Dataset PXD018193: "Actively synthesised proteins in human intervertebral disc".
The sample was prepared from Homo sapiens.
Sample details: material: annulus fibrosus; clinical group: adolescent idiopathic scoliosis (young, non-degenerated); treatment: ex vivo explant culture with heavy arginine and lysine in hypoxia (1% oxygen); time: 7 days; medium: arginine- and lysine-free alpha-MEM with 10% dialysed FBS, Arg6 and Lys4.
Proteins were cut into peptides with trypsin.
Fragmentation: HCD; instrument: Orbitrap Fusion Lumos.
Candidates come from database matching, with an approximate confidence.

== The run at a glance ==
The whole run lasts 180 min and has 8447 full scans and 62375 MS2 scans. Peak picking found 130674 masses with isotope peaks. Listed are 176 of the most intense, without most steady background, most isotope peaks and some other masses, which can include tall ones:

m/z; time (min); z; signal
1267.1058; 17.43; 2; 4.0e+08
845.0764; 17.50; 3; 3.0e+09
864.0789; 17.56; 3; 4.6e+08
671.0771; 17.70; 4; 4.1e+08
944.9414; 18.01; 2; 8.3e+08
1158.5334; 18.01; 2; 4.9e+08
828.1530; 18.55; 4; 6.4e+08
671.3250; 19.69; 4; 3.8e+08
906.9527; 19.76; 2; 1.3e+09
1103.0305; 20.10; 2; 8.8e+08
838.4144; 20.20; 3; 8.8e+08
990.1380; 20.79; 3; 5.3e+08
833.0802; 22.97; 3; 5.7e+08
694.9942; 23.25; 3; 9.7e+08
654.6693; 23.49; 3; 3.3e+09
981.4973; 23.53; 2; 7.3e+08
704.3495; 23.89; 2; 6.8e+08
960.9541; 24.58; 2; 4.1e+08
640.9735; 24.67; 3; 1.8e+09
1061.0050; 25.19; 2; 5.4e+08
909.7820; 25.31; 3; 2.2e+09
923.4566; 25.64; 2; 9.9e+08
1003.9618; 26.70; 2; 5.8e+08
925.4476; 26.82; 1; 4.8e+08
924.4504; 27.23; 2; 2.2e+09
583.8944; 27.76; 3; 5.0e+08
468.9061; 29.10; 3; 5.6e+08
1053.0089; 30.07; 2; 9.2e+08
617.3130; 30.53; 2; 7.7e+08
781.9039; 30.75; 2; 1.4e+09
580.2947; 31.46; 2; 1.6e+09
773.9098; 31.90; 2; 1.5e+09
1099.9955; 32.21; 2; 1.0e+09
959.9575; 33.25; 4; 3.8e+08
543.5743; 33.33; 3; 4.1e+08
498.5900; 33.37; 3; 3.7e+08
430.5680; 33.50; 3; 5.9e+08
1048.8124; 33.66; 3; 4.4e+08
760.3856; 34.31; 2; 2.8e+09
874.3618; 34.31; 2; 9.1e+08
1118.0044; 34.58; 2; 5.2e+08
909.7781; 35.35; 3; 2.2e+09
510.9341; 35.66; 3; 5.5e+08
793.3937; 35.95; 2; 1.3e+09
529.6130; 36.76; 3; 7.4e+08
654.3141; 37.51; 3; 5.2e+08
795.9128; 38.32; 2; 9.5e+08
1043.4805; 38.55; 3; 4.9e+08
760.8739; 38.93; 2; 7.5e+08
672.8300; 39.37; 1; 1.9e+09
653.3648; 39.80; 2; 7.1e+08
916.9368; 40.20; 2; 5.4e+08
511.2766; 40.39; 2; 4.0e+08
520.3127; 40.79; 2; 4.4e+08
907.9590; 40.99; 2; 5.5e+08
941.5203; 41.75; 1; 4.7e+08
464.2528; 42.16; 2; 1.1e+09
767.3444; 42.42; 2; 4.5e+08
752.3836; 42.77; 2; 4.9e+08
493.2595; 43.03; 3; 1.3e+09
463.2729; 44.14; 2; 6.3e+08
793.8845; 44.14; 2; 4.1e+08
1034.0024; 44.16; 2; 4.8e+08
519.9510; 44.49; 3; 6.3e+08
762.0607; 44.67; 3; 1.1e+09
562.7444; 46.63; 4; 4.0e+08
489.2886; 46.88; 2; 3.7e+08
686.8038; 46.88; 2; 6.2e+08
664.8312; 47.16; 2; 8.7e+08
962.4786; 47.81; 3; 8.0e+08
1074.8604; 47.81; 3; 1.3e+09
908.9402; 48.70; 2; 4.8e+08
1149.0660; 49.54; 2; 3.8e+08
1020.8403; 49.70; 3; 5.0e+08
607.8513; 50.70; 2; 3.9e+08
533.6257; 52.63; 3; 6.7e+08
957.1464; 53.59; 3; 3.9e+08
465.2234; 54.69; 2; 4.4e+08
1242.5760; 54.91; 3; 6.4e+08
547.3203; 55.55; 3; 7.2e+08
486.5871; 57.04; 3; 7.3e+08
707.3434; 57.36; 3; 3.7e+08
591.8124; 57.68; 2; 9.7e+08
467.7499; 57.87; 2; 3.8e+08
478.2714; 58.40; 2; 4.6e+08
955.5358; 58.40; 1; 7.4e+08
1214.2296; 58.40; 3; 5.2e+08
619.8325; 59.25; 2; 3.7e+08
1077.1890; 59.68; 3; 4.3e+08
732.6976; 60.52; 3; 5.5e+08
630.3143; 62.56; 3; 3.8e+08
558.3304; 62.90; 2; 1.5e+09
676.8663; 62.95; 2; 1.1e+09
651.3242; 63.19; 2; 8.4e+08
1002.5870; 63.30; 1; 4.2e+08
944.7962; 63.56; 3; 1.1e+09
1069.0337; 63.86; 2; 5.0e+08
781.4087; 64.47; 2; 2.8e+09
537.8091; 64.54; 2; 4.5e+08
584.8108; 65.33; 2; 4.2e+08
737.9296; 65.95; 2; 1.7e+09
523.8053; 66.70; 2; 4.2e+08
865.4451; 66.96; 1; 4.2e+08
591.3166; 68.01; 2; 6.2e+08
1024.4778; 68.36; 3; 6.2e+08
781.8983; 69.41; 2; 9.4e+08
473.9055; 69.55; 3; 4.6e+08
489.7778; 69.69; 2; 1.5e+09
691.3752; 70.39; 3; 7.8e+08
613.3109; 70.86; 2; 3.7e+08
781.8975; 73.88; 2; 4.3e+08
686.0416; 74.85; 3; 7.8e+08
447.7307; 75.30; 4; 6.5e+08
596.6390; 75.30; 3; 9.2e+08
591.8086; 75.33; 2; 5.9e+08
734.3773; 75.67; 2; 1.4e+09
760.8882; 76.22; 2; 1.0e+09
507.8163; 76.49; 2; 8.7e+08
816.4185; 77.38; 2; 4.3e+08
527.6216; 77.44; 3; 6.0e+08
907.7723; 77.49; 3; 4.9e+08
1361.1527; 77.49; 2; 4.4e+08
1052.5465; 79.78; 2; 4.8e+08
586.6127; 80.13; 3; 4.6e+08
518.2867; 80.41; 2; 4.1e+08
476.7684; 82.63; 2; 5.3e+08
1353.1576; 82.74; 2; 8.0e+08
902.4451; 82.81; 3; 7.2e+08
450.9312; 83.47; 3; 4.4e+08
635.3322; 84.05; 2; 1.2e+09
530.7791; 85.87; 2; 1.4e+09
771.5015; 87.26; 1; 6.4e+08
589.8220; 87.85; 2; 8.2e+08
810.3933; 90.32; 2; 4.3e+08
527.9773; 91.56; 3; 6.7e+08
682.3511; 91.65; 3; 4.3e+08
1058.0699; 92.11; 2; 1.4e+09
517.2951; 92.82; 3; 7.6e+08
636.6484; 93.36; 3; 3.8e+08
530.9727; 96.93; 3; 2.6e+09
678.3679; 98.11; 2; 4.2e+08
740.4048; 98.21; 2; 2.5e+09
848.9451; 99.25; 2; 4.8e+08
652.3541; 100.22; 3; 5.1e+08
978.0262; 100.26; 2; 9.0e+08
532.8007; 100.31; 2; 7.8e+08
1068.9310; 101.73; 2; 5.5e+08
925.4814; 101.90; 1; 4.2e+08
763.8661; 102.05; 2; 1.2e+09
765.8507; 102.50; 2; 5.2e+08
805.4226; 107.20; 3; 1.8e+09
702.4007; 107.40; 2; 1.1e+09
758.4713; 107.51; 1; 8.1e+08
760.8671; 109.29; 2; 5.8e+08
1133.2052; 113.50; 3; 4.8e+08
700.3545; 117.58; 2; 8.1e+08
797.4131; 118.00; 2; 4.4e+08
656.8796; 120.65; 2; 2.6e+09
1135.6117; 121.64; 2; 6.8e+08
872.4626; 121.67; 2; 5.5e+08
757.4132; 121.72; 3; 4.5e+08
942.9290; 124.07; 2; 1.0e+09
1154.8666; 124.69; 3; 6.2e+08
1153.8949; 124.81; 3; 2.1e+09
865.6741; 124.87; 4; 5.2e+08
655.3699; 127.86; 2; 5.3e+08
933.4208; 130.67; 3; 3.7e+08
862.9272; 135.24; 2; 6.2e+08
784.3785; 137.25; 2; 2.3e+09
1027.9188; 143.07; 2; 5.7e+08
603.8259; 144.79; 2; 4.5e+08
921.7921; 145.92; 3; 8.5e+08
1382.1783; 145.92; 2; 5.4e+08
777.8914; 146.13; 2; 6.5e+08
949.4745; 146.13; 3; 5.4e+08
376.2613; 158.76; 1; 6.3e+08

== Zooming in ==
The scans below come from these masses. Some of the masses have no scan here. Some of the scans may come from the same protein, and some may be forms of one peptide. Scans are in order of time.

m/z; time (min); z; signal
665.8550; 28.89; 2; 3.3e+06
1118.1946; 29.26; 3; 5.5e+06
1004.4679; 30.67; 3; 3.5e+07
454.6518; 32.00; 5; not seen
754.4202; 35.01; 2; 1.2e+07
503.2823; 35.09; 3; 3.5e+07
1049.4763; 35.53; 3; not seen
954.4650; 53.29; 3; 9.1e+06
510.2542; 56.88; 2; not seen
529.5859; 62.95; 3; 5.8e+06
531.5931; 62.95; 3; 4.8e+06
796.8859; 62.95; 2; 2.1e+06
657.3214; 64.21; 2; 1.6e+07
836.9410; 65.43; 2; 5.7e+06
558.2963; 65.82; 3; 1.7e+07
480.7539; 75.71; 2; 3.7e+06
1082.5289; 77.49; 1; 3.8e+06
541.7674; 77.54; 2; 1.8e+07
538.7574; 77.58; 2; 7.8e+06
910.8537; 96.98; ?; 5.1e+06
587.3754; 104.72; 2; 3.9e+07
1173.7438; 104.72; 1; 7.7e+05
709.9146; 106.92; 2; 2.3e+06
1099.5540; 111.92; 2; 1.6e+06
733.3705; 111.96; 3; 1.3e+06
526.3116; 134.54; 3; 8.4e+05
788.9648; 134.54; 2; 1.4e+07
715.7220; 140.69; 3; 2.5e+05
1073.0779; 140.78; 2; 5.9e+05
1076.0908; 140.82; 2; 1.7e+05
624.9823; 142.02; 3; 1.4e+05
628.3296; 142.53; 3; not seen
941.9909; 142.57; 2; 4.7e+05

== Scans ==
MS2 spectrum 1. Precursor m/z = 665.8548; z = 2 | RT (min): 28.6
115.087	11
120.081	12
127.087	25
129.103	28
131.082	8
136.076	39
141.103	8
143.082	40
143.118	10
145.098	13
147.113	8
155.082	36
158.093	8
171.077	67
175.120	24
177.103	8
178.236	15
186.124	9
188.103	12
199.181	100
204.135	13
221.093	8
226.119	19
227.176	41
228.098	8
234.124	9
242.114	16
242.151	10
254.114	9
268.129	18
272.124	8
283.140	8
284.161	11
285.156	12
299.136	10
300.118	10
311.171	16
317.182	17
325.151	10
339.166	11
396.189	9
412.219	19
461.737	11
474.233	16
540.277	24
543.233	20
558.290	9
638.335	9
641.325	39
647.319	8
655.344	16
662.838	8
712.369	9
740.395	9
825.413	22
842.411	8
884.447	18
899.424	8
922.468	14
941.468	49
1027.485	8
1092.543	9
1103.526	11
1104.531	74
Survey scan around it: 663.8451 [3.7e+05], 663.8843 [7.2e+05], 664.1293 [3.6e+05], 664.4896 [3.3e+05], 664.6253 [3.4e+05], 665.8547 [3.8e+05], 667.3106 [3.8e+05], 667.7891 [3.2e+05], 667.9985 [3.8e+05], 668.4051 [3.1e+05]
First choice: IIYGGSVTGATC[Carbamidomethyl]K[Label:2H(4)], secure, 99%
Matched peaks: 136.076 = imm Y, 199.181 = a2, 227.176 = b2, 311.171 = y2, 412.219 = y3, 540.277 = y5, 641.325 = y6, 740.395 = y7, 884.447 = y9, 941.468 = y10, 1104.531 = y11

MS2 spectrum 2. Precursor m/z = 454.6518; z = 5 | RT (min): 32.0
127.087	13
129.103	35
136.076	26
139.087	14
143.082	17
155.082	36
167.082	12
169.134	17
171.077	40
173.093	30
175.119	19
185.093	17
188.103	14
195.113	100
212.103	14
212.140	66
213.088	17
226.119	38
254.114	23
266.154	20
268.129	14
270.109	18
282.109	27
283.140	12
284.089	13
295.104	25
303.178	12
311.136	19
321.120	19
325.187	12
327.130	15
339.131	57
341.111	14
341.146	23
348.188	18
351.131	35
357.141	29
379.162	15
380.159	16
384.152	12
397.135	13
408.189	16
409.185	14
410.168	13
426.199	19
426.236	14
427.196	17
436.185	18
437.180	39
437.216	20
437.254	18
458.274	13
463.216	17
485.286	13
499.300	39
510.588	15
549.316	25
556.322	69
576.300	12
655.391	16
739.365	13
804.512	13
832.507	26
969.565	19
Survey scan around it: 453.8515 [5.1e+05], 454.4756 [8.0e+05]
First choice: none found

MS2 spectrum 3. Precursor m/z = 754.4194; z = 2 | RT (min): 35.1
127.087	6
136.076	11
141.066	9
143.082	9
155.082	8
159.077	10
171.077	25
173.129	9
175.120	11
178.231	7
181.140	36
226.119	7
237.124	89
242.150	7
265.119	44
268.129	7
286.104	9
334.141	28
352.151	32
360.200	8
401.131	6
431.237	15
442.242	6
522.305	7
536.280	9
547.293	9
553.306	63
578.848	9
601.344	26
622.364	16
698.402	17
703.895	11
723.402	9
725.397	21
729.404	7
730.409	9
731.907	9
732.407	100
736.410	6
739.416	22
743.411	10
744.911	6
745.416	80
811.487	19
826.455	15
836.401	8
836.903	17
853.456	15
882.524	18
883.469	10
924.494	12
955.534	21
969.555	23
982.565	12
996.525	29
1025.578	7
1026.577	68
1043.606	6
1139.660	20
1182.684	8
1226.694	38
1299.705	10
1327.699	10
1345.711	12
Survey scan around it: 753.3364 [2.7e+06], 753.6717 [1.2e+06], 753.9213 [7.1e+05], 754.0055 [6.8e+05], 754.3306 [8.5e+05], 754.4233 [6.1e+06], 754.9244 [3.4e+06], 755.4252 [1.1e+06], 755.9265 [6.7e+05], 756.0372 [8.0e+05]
First choice: TYSLGSALR[Label:13C(6)]PSTSR[Label:13C(6)], probable, 90%
Matched peaks: 136.076 = imm Y, 141.066 = internal SA-H2O, 159.077 = internal SA, 181.140 = y1, 237.124 = a2, 265.119 = b2, 334.141 = b3-H2O, 352.151 = b3, 522.305 = y10^2, 536.280 = y5-NH3, 553.306 = y5, 578.848 = y11^2, 622.364 = y12^2, 698.402 = y6-NH3, 703.895 = y13^2, 745.416 = precursor-H2O^2, 811.487 = y7-NH3, 882.524 = y8-NH3, 955.534 = b9, 969.555 = y9-NH3, 1026.577 = y10-NH3, 1043.606 = y10, 1139.660 = y11-NH3, 1226.694 = y12-NH3, 1299.705 = a13, 1327.699 = b13

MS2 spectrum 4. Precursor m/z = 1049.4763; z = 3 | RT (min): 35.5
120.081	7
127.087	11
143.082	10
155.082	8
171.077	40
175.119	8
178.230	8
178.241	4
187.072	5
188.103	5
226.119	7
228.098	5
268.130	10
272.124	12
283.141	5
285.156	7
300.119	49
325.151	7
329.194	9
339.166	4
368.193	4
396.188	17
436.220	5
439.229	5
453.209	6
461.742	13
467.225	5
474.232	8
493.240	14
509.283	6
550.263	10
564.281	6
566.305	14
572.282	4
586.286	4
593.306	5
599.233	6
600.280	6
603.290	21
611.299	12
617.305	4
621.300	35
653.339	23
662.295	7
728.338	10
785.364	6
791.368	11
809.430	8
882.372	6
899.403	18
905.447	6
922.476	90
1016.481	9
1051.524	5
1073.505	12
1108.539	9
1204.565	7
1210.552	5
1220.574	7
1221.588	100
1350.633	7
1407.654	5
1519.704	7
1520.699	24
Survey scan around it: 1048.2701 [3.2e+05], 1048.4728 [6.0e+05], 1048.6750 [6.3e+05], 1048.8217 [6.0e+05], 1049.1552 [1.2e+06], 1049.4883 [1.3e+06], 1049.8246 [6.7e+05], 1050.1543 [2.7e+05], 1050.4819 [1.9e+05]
First choice: unknown

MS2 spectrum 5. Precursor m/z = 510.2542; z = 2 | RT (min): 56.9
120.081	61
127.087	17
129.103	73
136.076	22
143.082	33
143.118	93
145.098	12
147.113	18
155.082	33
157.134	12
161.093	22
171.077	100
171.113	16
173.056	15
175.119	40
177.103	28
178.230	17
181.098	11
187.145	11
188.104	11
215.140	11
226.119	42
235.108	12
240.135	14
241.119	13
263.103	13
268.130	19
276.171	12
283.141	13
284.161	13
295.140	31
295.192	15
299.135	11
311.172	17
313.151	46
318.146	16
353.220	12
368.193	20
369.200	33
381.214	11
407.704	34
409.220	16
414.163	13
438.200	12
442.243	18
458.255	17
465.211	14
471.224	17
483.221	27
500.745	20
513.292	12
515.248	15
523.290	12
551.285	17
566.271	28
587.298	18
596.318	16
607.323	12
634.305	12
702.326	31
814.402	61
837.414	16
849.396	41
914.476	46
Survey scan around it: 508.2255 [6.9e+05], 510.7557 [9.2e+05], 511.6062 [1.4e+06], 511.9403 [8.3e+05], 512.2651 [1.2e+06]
First choice: GLFDEYGSK[Label:2H(4)], favoured, 80%
Matched peaks: 120.081 = imm F, 136.076 = imm Y, 143.118 = a2, 171.113 = b2, 295.192 = y3, 458.255 = y4, 587.298 = y5, 702.326 = y6, 849.396 = y7

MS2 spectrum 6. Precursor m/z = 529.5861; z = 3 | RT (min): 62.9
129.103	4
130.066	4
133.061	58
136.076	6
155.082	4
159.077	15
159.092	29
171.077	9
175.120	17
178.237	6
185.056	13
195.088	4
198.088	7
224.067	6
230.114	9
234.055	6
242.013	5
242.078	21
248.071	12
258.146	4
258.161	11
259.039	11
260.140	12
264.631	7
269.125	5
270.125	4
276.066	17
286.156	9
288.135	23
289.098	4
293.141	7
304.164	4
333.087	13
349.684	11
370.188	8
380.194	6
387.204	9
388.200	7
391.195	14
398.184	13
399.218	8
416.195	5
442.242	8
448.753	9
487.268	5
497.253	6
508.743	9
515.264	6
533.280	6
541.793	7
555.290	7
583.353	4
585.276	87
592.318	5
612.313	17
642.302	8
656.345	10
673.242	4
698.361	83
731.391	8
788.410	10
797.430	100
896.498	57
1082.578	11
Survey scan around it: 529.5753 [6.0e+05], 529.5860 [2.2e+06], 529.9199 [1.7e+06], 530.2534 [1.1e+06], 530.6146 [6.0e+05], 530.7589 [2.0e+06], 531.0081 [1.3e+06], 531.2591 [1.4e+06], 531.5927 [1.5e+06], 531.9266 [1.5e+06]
First choice: DC[Carbamidomethyl]GATWVVLGHSER, secure, 99%
Matched peaks: 159.092 = imm W, 175.120 = y1, 195.088 = internal GH, 230.114 = internal GAT, 248.071 = a2, 258.161 = internal WV-CO, 260.140 = internal TW-CO, 264.631 = y4^2, 270.125 = internal TW-H2O, 276.066 = b2, 286.156 = internal WV, 288.135 = internal TW, 289.098 = internal C[Carbamidomethyl]GA, 293.141 = y5^2, 304.164 = y2, 333.087 = b3, 349.684 = y6^2, 387.204 = internal TWV, 391.195 = y3, 399.218 = y7^2, 416.195 = internal GATW, 448.753 = y8^2, 533.280 = y9-NH3^2, 541.793 = y9^2, 585.276 = y5, 592.318 = y10^2, 642.302 = b12^2, 656.345 = y12^2, 673.242 = b6-H2O, 698.361 = y6, 797.430 = y7, 896.498 = y8, 1082.578 = y9

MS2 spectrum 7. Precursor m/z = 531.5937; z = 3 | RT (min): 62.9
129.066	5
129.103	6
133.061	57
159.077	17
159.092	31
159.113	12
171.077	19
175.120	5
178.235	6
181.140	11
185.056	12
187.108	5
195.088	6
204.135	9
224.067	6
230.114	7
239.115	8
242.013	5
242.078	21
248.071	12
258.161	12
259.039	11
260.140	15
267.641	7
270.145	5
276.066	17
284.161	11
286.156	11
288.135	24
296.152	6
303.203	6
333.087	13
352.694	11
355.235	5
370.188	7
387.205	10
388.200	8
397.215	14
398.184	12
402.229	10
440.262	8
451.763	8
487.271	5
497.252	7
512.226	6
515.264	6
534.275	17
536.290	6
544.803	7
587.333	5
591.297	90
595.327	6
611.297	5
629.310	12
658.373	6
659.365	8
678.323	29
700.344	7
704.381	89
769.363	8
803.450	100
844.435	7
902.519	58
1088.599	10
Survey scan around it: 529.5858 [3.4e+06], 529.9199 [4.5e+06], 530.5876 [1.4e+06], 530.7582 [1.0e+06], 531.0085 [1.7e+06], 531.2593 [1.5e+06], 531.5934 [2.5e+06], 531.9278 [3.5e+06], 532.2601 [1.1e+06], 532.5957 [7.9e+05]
Against scan 6, this peptide measures about 6.02 Da heavier. Shared peaks include scan 6's b2 and b3. Shifted by that mass, divided by the ion's charge: that scan's y1 to 181.140, y3 to 397.215, y4^2 to 267.641, y5 to 591.297, y5^2 to 296.152.
First choice: DC[Carbamidomethyl]GATWVVLGHSER[Label:13C(6)], secure, 99%
Matched peaks: 129.066 = internal GA, 159.092 = imm W, 181.140 = y1, 195.088 = internal GH, 230.114 = internal GAT, 248.071 = a2, 258.161 = internal WV-CO, 260.140 = internal TW-CO, 267.641 = y4^2, 276.066 = b2, 286.156 = internal WV, 288.135 = internal TW, 296.152 = y5^2, 333.087 = b3, 352.694 = y6^2, 387.205 = internal TWV, 397.215 = y3, 402.229 = y7^2, 451.763 = y8^2, 534.275 = y4, 536.290 = y9-NH3^2, 544.803 = y9^2, 591.297 = y5, 595.327 = y10^2, 704.381 = y6, 803.450 = y7, 902.519 = y8, 1088.599 = y9

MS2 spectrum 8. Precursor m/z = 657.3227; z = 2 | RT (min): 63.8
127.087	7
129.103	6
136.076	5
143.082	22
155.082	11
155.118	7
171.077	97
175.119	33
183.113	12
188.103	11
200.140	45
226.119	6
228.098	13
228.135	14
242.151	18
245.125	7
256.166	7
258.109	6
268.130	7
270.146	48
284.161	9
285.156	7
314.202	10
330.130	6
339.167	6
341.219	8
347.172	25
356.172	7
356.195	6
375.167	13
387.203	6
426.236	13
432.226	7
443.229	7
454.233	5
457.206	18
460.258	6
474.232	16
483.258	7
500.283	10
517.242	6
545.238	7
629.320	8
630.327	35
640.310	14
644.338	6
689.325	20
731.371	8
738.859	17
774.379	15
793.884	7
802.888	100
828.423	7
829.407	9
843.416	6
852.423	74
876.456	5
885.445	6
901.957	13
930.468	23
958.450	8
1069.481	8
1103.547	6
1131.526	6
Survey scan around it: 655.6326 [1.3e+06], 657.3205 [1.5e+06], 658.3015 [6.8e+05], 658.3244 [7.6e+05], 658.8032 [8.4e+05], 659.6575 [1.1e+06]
First choice: NLQEAEEWYK[Label:2H(4)], probable, 85%
Matched peaks: 136.076 = imm Y, 200.140 = a2, 228.135 = b2, 314.202 = y2, 339.167 = b3-NH3, 356.195 = b3, 483.258 = y3-NH3, 500.283 = y3, 829.407 = y6, 958.450 = y7, 1069.481 = y8-NH3

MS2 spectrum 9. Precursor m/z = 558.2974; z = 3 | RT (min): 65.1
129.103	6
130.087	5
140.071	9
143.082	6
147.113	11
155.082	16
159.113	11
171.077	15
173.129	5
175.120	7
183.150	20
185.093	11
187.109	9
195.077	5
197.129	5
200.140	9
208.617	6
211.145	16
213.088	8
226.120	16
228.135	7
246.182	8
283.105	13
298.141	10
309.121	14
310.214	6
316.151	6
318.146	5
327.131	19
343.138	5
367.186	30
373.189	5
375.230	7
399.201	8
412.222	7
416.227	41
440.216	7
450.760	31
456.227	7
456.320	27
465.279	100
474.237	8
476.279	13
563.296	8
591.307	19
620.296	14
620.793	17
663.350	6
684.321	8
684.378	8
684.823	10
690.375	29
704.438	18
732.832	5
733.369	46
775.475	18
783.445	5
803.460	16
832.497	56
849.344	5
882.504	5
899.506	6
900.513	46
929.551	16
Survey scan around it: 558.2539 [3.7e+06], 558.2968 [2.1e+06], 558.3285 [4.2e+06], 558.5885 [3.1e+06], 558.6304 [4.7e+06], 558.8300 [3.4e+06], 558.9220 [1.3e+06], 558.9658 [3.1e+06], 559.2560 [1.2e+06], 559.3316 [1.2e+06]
First choice: ETNLDSLPLVDTHSK[Label:2H(4)], probable, 90%
Matched peaks: 213.088 = b2-H2O, 298.141 = internal LDS-H2O, 310.214 = internal PLV, 316.151 = internal LDS, 327.131 = b3-H2O, 375.230 = y3, 440.216 = b4-H2O, 450.760 = y8^2, 476.279 = y4, 591.307 = y5, 663.350 = internal PLVDTH, 690.375 = y6, 803.460 = y7, 882.504 = y8-H2O, 900.513 = y8

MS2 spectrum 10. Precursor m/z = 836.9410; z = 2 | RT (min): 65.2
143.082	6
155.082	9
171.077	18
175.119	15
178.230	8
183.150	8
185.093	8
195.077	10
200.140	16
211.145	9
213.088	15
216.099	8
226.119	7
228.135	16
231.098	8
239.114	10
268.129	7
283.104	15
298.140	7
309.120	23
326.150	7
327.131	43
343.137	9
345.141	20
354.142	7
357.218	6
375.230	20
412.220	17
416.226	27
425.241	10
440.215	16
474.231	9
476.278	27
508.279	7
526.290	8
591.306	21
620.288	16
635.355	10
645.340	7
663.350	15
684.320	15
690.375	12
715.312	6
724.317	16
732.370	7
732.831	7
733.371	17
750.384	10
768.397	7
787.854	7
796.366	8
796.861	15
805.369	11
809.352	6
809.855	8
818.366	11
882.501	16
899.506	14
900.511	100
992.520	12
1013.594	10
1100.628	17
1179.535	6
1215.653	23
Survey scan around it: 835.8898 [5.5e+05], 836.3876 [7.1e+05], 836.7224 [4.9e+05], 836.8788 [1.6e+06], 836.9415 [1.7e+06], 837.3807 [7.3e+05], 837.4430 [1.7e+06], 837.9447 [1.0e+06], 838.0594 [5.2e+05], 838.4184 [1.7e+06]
The same neutral mass as scan 9, in a different charge state and at about the same time. The peaks in common include scan 9's y3, y4, y5, y6 and y8.
First choice: ETNLDSLPLVDTHSK[Label:2H(4)], secure, 99%
Matched peaks: 183.150 = internal LP-CO, 200.140 = internal NL-CO, 211.145 = internal LP, 213.088 = b2-H2O, 216.099 = internal TN, 228.135 = internal NL, 231.098 = b2, 239.114 = internal TH, 326.150 = internal THS, 327.131 = b3-H2O, 345.141 = b3, 354.142 = internal DTH, 357.218 = y3-H2O, 375.230 = y3, 425.241 = internal PLVD, 440.215 = b4-H2O, 476.278 = y4, 526.290 = internal PLVDT, 591.306 = y5, 663.350 = internal PLVDTH, 690.375 = y6, 882.501 = y8-H2O, 900.511 = y8, 1013.594 = y9, 1100.628 = y10, 1215.653 = y11

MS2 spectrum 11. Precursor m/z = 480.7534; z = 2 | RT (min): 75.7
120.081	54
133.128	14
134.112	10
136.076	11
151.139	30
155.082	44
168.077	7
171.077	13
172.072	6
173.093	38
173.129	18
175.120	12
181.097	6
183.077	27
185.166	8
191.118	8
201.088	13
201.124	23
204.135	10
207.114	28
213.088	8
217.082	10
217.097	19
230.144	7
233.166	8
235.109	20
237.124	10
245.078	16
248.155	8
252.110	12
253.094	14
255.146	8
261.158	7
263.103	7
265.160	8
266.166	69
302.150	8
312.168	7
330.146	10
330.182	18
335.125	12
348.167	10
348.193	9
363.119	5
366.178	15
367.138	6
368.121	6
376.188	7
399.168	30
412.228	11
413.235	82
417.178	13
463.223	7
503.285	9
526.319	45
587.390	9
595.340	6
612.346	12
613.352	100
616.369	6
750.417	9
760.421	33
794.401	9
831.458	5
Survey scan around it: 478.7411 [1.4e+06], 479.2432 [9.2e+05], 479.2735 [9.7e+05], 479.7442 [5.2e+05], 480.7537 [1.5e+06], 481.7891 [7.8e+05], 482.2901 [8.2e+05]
First choice: EAFSLFDK[Label:2H(4)], secure, 99%
Matched peaks: 120.081 = imm F, 133.128 = y1-H2O, 134.112 = y1-NH3, 151.139 = y1, 173.093 = a2, 173.129 = internal SL-CO, 183.077 = b2-H2O, 201.088 = b2, 201.124 = internal SL, 207.114 = internal FS-CO, 217.097 = internal FS-H2O, 233.166 = internal LF-CO, 235.109 = internal FS, 248.155 = y2-H2O, 261.158 = internal LF, 263.103 = internal FD, 266.166 = y2, 330.146 = b3-H2O, 330.182 = internal FSL-H2O, 348.193 = internal FSL, 376.188 = internal LFD, 413.235 = y3, 417.178 = b4-H2O, 463.223 = internal SLFD, 526.319 = y4, 595.340 = y5-H2O, 613.352 = y5, 760.421 = y6, 831.458 = y7

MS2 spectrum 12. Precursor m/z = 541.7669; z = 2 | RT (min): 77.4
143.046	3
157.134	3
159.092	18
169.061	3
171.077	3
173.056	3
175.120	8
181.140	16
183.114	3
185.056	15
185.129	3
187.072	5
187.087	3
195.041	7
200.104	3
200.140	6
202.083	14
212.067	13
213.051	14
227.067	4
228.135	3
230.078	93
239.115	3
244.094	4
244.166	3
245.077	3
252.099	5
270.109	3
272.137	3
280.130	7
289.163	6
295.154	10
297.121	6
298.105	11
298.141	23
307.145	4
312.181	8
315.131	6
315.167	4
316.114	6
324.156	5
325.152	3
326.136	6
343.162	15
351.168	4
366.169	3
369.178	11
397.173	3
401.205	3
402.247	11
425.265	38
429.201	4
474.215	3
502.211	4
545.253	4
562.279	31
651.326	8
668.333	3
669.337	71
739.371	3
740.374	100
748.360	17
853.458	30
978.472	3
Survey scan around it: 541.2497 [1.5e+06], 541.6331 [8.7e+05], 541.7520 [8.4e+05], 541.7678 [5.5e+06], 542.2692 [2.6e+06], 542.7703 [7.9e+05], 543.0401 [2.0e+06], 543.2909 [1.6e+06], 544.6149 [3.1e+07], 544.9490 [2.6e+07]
First choice: DNLAEDIMR[Label:13C(6)], secure, 99%
Matched peaks: 157.134 = internal LA-CO, 181.140 = y1, 185.129 = internal LA, 200.140 = internal NL-CO, 202.083 = a2, 212.067 = b2-H2O, 213.051 = b2-NH3, 227.067 = internal ED-H2O, 228.135 = internal NL, 230.078 = b2, 245.077 = internal ED, 295.154 = y2-NH3, 298.105 = internal AED-H2O, 312.181 = y2, 315.167 = a3, 316.114 = internal AED, 325.152 = b3-H2O, 326.136 = b3-NH3, 343.162 = b3, 397.173 = b4-NH3, 425.265 = y3, 429.201 = internal LAED, 651.326 = y5-H2O, 669.337 = y5, 740.374 = y6, 853.458 = y7

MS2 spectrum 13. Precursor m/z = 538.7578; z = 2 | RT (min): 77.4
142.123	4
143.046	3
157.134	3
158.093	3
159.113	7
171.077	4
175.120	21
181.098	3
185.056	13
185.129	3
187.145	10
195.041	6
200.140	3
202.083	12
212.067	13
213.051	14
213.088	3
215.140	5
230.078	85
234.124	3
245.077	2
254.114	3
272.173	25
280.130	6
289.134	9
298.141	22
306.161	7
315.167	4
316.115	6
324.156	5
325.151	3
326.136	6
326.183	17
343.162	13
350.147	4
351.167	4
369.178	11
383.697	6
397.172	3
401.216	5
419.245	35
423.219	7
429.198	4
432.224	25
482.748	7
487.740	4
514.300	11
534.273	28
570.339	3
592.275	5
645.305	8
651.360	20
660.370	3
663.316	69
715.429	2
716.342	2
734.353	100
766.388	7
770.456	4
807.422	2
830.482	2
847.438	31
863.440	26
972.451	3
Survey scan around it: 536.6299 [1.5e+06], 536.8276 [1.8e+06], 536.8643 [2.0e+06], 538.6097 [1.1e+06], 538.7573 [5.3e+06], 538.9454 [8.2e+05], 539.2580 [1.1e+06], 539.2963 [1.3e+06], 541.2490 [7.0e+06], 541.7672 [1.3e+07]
Compared with scan 12, the neutral mass is about 6.02 Da lighter. Recurring here: scan 12's b2 and b3. Moved by the same mass: that scan's y1 to 175.120, y2 to 306.161, y3 to 419.245, y5 to 663.316, y6 to 734.353.
First choice: DNLAEDIMR, secure, 99%
Matched peaks: 157.134 = internal LA-CO, 158.093 = y1-NH3, 175.120 = y1, 185.129 = internal LA, 202.083 = a2, 212.067 = b2-H2O, 213.051 = b2-NH3, 230.078 = b2, 245.077 = internal ED, 289.134 = y2-NH3, 306.161 = y2, 315.167 = a3, 316.115 = internal AED, 325.151 = b3-H2O, 326.136 = b3-NH3, 343.162 = b3, 397.172 = b4-NH3, 419.245 = y3, 429.198 = internal LAED, 534.273 = y4, 645.305 = y5-H2O, 663.316 = y5, 716.342 = y6-H2O, 734.353 = y6, 847.438 = y7

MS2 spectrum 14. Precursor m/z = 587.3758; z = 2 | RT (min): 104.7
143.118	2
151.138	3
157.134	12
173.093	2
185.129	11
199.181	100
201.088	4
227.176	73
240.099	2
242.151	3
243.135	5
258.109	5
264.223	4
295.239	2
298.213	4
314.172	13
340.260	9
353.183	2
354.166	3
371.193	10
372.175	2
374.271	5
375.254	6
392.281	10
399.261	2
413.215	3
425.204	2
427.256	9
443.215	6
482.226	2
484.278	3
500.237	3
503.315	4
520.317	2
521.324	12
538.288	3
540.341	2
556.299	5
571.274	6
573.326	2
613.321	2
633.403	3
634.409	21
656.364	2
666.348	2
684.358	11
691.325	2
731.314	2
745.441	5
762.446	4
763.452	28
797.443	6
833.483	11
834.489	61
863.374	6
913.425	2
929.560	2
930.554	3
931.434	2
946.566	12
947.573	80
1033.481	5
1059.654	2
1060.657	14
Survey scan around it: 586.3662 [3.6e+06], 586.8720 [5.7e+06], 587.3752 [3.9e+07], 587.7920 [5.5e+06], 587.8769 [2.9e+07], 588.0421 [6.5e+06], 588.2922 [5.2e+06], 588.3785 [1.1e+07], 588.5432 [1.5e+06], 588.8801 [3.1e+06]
First choice: ILLAELEQLK[Label:2H(4)], secure, 99%
Matched peaks: 151.138 = y1, 157.134 = internal LA-CO, 173.093 = internal AE-CO, 185.129 = internal LA, 199.181 = a2, 201.088 = internal AE, 227.176 = b2, 240.099 = internal EQ-H2O, 242.151 = internal QL, 243.135 = internal EL, 258.109 = internal EQ, 264.223 = y2, 298.213 = internal LLA, 314.172 = internal LAE, 340.260 = b3, 353.183 = internal LEQ-H2O, 354.166 = internal ELE-H2O, 371.193 = internal LEQ, 372.175 = internal ELE, 374.271 = y3-H2O, 375.254 = y3-NH3, 392.281 = y3, 427.256 = internal LLAE, 443.215 = internal AELE, 484.278 = internal LEQL, 500.237 = internal ELEQ, 503.315 = y4-H2O, 521.324 = y4, 540.341 = b5, 634.409 = y5, 745.441 = y6-H2O, 763.452 = y6, 834.489 = y7, 929.560 = y8-H2O, 930.554 = y8-NH3, 947.573 = y8, 1060.657 = y9

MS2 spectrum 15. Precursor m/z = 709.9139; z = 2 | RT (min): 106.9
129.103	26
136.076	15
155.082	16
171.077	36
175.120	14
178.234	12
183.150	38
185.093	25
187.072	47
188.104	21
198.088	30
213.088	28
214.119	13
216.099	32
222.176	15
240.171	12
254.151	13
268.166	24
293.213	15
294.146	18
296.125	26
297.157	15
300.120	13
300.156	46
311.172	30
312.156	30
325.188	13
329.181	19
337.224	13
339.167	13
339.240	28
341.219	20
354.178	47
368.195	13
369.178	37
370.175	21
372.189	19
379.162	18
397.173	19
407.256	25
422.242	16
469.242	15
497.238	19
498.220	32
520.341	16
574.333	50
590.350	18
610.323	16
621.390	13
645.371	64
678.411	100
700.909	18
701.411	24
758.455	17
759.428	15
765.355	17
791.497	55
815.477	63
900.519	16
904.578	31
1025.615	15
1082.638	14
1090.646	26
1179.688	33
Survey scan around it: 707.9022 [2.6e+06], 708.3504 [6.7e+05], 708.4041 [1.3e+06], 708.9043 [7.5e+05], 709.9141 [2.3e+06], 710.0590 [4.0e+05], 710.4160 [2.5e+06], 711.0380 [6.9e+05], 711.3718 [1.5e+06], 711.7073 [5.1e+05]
First choice: QSLGELIGTLNAAK[Label:2H(4)], secure, 99%
Matched peaks: 188.104 = a2, 198.088 = b2-H2O, 216.099 = b2, 222.176 = y2, 293.213 = y3, 300.156 = internal LGE, 311.172 = b3-H2O, 312.156 = b3-NH3, 329.181 = b3, 368.195 = b4-H2O, 369.178 = b4-NH3, 407.256 = y4, 497.238 = b5-H2O, 498.220 = b5-NH3, 520.341 = y5, 610.323 = b6-H2O, 621.390 = y6, 678.411 = y7, 700.909 = precursor-H2O^2, 701.411 = precursor-H2O^2 iso1, 791.497 = y8, 904.578 = y9, 1090.646 = y11

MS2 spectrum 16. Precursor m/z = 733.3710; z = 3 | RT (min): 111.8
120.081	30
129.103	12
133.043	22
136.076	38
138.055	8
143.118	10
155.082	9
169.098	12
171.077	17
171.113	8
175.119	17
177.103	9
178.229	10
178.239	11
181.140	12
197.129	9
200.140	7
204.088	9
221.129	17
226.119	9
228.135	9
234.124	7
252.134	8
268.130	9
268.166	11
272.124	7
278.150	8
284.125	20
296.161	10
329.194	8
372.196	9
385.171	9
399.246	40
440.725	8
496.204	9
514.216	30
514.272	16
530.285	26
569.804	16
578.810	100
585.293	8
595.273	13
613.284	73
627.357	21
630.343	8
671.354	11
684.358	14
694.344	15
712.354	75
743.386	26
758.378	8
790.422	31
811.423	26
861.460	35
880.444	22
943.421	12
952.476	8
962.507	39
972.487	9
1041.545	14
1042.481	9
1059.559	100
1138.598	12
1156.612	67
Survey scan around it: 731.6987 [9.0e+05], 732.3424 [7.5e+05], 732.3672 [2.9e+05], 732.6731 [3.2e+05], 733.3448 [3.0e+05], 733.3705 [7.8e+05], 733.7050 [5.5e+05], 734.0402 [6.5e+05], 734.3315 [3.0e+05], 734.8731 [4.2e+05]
First choice: VPADTEVVC[Carbamidomethyl]APPTAYIDFAR[Label:13C(6)], secure, 99%
Matched peaks: 120.081 = imm F, 133.043 = imm C(cam), 136.076 = imm Y, 169.098 = internal PA, 181.140 = y1, 197.129 = b2, 268.166 = b3, 278.150 = internal PPT-H2O, 284.125 = internal PAD, 296.161 = internal PPT, 385.171 = internal PADT, 399.246 = y3, 514.216 = internal PADTE, 514.272 = y4, 530.285 = y9^2, 569.804 = y10-H2O^2, 578.810 = y10^2, 585.293 = a6, 595.273 = b6-H2O, 613.284 = b6, 627.357 = y5, 684.358 = a7, 694.344 = y12^2, 712.354 = b7, 790.422 = y6, 811.423 = b8, 861.460 = y7, 962.507 = y8, 1041.545 = y9-H2O, 1042.481 = b10, 1059.559 = y9, 1138.598 = y10-H2O, 1156.612 = y10

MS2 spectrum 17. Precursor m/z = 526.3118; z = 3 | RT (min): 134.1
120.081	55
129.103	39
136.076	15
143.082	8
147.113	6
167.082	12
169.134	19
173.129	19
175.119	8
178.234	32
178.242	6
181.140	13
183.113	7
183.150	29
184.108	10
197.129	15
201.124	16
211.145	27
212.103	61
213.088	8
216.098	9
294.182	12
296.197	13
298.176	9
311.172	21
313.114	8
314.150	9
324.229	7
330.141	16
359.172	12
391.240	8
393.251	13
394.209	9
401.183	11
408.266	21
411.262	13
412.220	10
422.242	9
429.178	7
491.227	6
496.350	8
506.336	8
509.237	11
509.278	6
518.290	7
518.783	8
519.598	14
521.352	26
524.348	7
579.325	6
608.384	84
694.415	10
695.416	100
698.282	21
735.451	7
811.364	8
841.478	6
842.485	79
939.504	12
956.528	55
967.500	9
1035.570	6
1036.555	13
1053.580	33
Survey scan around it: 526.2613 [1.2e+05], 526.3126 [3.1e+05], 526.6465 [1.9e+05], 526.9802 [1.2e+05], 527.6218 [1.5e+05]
First choice: ISLPLPNFSSLNLR[Label:13C(6)], secure, 99%
Matched peaks: 120.081 = imm F, 173.129 = a2, 181.140 = y1, 183.113 = b2-H2O, 183.150 = internal LP-CO, 184.108 = internal PN-CO, 201.124 = b2, 211.145 = internal LP, 212.103 = internal PN, 296.197 = b3-H2O, 298.176 = internal SLP, 324.229 = internal LPL, 359.172 = internal PNF, 391.240 = y3-NH3, 393.251 = b4-H2O, 408.266 = y3, 411.262 = b4, 422.242 = internal PLPN, 496.350 = a5, 506.336 = b5-H2O, 518.290 = y9-H2O^2, 518.783 = y9-NH3^2, 521.352 = y4, 524.348 = b5, 608.384 = y5, 695.416 = y6, 842.485 = y7, 939.504 = y8-NH3, 956.528 = y8, 1035.570 = y9-H2O, 1036.555 = y9-NH3, 1053.580 = y9

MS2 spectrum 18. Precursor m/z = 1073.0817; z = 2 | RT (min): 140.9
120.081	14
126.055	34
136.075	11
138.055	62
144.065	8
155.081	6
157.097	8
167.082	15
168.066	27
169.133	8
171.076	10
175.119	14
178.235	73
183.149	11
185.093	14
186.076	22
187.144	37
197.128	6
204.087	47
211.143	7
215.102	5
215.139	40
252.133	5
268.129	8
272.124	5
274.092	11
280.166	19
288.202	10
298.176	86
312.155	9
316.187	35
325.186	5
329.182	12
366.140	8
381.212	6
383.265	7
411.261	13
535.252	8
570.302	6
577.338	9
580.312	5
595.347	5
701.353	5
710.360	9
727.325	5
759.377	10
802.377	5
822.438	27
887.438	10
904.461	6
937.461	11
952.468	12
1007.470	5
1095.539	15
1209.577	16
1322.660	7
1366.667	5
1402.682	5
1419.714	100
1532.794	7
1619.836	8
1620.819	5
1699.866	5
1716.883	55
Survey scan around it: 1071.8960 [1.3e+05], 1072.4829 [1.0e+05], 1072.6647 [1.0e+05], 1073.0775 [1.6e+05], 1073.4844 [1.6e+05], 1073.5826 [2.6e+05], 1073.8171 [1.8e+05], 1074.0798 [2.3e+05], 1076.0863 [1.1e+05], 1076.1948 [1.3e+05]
First choice: TLTLPSLPLNSADEIYELR, secure, 99%
Matched peaks: 136.075 = imm Y, 157.097 = internal PS-CO, 167.082 = internal PS-H2O, 175.119 = y1, 183.149 = internal LP-CO, 185.093 = internal PS, 187.144 = a2, 197.128 = b2-H2O, 211.143 = internal LP, 215.139 = b2, 288.202 = y2, 298.176 = b3-H2O, 316.187 = b3, 325.186 = internal PLN, 411.261 = b4-H2O, 580.312 = y4, 595.347 = b6-H2O, 701.353 = y12-H2O^2, 710.360 = y12^2, 822.438 = y6, 937.461 = y7, 1095.539 = y9, 1209.577 = y10, 1322.660 = y11, 1402.682 = y12-NH3, 1419.714 = y12, 1532.794 = y13, 1619.836 = y14, 1699.866 = y15-NH3, 1716.883 = y15

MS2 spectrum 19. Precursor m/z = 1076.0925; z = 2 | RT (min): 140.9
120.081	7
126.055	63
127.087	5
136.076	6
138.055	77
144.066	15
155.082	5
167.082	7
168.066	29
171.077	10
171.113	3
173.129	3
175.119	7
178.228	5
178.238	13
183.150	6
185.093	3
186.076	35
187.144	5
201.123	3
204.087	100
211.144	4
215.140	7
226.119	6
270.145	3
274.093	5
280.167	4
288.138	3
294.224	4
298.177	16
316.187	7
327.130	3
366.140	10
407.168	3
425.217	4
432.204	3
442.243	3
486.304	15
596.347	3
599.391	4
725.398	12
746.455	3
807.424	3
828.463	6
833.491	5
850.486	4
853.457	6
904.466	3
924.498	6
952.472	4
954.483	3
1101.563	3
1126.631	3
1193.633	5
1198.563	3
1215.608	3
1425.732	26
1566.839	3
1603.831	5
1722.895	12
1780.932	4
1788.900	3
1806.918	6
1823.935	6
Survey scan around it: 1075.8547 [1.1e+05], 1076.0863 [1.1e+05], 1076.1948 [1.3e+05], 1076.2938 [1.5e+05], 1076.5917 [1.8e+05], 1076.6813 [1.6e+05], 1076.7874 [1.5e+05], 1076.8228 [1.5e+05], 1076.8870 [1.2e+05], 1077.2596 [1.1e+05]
Against scan 18, this peptide measures about 6.02 Da heavier. Shared peaks include scan 18's b2 and b3. Moved by the same mass: that scan's y2 to 294.224, y6 to 828.463, y9 to 1101.563, y10 to 1215.608, y12 to 1425.732.
First choice: TLTLPSLPLNSADEIYELR[Label:13C(6)], favoured, 80%
Matched peaks: 136.076 = imm Y, 187.144 = a2, 215.140 = b2, 294.224 = y2, 298.177 = b3-H2O, 316.187 = b3, 828.463 = y6, 853.457 = y15-NH3^2, 1101.563 = y9, 1198.563 = y10-NH3, 1215.608 = y10, 1425.732 = y12, 1722.895 = y15

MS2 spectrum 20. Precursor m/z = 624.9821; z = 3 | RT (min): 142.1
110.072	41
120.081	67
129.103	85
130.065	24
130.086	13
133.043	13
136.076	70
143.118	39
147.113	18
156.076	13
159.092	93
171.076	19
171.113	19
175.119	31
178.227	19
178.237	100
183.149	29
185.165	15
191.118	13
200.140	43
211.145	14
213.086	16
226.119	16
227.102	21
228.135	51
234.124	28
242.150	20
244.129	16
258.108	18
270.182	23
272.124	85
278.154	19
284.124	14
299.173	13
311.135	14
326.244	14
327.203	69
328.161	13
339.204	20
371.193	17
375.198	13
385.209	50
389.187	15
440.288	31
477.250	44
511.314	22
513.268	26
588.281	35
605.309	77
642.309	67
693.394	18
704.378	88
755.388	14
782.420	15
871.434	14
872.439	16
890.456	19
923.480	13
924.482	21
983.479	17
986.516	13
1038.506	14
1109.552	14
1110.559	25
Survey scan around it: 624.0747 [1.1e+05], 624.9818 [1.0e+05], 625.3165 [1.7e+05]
First choice: [Carbamyl]-LDLQEINNWVQAQMK, probable, 90%
Matched peaks: 129.103 = a1, 130.086 = y1-NH3, 147.113 = y1, 159.092 = imm W, 200.140 = internal IN-CO, 228.135 = internal IN, 242.150 = internal LQ, 244.129 = a2, 258.108 = internal QE, 272.124 = b2, 278.154 = y2, 299.173 = internal VQA, 328.161 = internal QAQ, 371.193 = internal LQE, 385.209 = b3, 389.187 = y3-NH3, 477.250 = y4, 513.268 = b4, 588.281 = y5-NH3, 605.309 = y5, 642.309 = b5, 704.378 = y6, 755.388 = b6, 890.456 = y7, 983.479 = b8

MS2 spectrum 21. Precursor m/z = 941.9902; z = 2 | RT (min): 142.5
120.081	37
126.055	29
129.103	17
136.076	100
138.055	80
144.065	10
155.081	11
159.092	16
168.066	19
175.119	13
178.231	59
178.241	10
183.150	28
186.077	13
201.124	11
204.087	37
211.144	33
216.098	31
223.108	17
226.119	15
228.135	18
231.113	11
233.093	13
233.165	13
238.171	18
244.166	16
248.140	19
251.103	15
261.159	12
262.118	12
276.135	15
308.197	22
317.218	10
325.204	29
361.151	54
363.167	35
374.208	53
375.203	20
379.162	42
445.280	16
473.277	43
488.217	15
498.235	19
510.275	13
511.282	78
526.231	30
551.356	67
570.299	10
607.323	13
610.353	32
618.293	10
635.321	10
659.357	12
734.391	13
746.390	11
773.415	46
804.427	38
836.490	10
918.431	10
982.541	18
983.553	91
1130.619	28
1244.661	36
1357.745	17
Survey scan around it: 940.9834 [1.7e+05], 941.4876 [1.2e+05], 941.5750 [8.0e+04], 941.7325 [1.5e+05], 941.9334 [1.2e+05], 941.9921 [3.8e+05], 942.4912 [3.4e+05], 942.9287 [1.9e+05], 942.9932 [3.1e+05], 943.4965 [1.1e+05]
First choice: YSQFINFPIYVWSSK[Label:2H(4)], secure, 99%
Matched peaks: 120.081 = imm F, 136.076 = imm Y, 159.092 = imm W, 183.150 = internal PI-CO, 211.144 = internal PI, 216.098 = internal SQ, 223.108 = a2, 228.135 = internal IN, 233.093 = b2-H2O, 233.165 = internal FI-CO, 238.171 = y2, 248.140 = internal QF-CO, 251.103 = b2, 261.159 = internal FI, 262.118 = internal NF, 276.135 = internal QF, 325.204 = y3, 361.151 = b3-H2O, 363.167 = internal SQF, 374.208 = internal PIY, 375.203 = internal FIN, 379.162 = b3, 473.277 = internal PIYV, 498.235 = a4, 511.282 = y4, 526.231 = b4, 610.353 = y5, 659.357 = internal PIYVW, 746.390 = internal PIYVWS, 773.415 = y6, 983.553 = y8, 1130.619 = y9, 1244.661 = y10, 1357.745 = y11

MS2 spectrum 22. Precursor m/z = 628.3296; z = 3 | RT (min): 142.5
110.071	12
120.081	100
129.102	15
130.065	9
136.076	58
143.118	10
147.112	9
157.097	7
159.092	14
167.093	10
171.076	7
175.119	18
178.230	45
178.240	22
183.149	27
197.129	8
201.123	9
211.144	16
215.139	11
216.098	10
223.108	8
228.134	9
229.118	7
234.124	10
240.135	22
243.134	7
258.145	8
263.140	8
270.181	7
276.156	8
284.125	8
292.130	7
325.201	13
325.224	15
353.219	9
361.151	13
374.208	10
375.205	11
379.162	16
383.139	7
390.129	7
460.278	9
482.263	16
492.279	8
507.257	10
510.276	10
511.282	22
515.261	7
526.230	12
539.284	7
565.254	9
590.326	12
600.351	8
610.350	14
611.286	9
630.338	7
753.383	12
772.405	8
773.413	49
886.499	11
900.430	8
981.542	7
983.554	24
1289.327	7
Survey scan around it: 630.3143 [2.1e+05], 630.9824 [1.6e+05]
The same neutral mass as scan 21, in a different charge state and at about the same time. The peaks in common include scan 21's b3, b4, y3, y4, y5, y6 and y8.
First choice: YSQFINFPIYVWSSK[Label:2H(4)], secure, 99%
Matched peaks: 120.081 = imm F, 136.076 = imm Y, 159.092 = imm W, 183.149 = internal PI-CO, 211.144 = internal PI, 216.098 = internal SQ, 223.108 = a2, 228.134 = internal IN, 263.140 = internal YV, 325.201 = y3, 361.151 = b3-H2O, 374.208 = internal PIY, 375.205 = internal FIN, 379.162 = b3, 492.279 = y8^2, 511.282 = y4, 526.230 = b4, 610.350 = y5, 773.413 = y6, 886.499 = y7, 900.430 = b7, 983.554 = y8

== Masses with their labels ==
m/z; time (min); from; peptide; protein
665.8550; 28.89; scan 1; IIYGGSVTGATC[Carbamidomethyl]K[Label:2H(4)]; TPI1
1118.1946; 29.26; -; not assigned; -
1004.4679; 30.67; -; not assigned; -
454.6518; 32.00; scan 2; not assigned; -
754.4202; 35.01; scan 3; TYSLGSALR[Label:13C(6)]PSTSR[Label:13C(6)]; VIM
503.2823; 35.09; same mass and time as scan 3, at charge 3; TYSLGSALR[Label:13C(6)]PSTSR[Label:13C(6)]; VIM
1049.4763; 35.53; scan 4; not assigned; -
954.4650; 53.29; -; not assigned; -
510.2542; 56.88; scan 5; GLFDEYGSK[Label:2H(4)] (uncertain); HSP90B1 (or a close relative), if the peptide is right
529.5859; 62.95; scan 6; DC[Carbamidomethyl]GATWVVLGHSER; TPI1
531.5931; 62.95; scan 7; DC[Carbamidomethyl]GATWVVLGHSER[Label:13C(6)]; TPI1
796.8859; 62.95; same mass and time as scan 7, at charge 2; DC[Carbamidomethyl]GATWVVLGHSER[Label:13C(6)]; TPI1
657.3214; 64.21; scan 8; NLQEAEEWYK[Label:2H(4)]; VIM (or a close relative)
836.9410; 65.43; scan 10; ETNLDSLPLVDTHSK[Label:2H(4)]; VIM
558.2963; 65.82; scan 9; ETNLDSLPLVDTHSK[Label:2H(4)]; VIM
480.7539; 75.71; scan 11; EAFSLFDK[Label:2H(4)]; CALM1 (or a close relative)
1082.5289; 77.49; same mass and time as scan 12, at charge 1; DNLAEDIMR[Label:13C(6)]; VIM
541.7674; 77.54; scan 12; DNLAEDIMR[Label:13C(6)]; VIM
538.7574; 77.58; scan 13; DNLAEDIMR; VIM
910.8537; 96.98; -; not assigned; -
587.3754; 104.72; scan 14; ILLAELEQLK[Label:2H(4)]; VIM
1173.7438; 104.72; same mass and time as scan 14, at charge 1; ILLAELEQLK[Label:2H(4)]; VIM
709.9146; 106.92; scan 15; QSLGELIGTLNAAK[Label:2H(4)]; TPI1
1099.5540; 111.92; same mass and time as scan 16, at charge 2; VPADTEVVC[Carbamidomethyl]APPTAYIDFAR[Label:13C(6)]; TPI1
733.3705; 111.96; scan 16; VPADTEVVC[Carbamidomethyl]APPTAYIDFAR[Label:13C(6)]; TPI1
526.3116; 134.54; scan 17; ISLPLPNFSSLNLR[Label:13C(6)]; VIM
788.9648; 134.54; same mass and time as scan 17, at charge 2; ISLPLPNFSSLNLR[Label:13C(6)]; VIM
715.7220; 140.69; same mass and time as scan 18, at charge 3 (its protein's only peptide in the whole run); TLTLPSLPLNSADEIYELR; CD109 (rests on one peptide)
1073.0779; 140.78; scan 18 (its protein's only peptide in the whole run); TLTLPSLPLNSADEIYELR; CD109 (rests on one peptide)
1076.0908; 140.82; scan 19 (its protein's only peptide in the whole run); TLTLPSLPLNSADEIYELR[Label:13C(6)] (uncertain); CD109, if the peptide is right (rests on one peptide)
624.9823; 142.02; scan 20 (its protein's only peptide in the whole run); [Carbamyl]-LDLQEINNWVQAQMK; SERPINF1 (rests on one peptide)
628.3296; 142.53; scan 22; YSQFINFPIYVWSSK[Label:2H(4)]; HSP90B1
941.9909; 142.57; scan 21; YSQFINFPIYVWSSK[Label:2H(4)]; HSP90B1

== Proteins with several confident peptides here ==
- Scans 1, 6, 7, 15 and 16: 4 peptides of Triosephosphate isomerase (TPI1, P60174). These scans cover residues 20-53, 86-99 and 207-219 of its 249 residues.
- Scans 3, 8, 9, 10, 12, 13, 14 and 17: 6 peptides of Vimentin (VIM, P08670). These scans cover residues 37-50, 130-139, 176-184, 283-292 and 411-439 of its 466 residues. 1 of the peptides could also come from a close relative.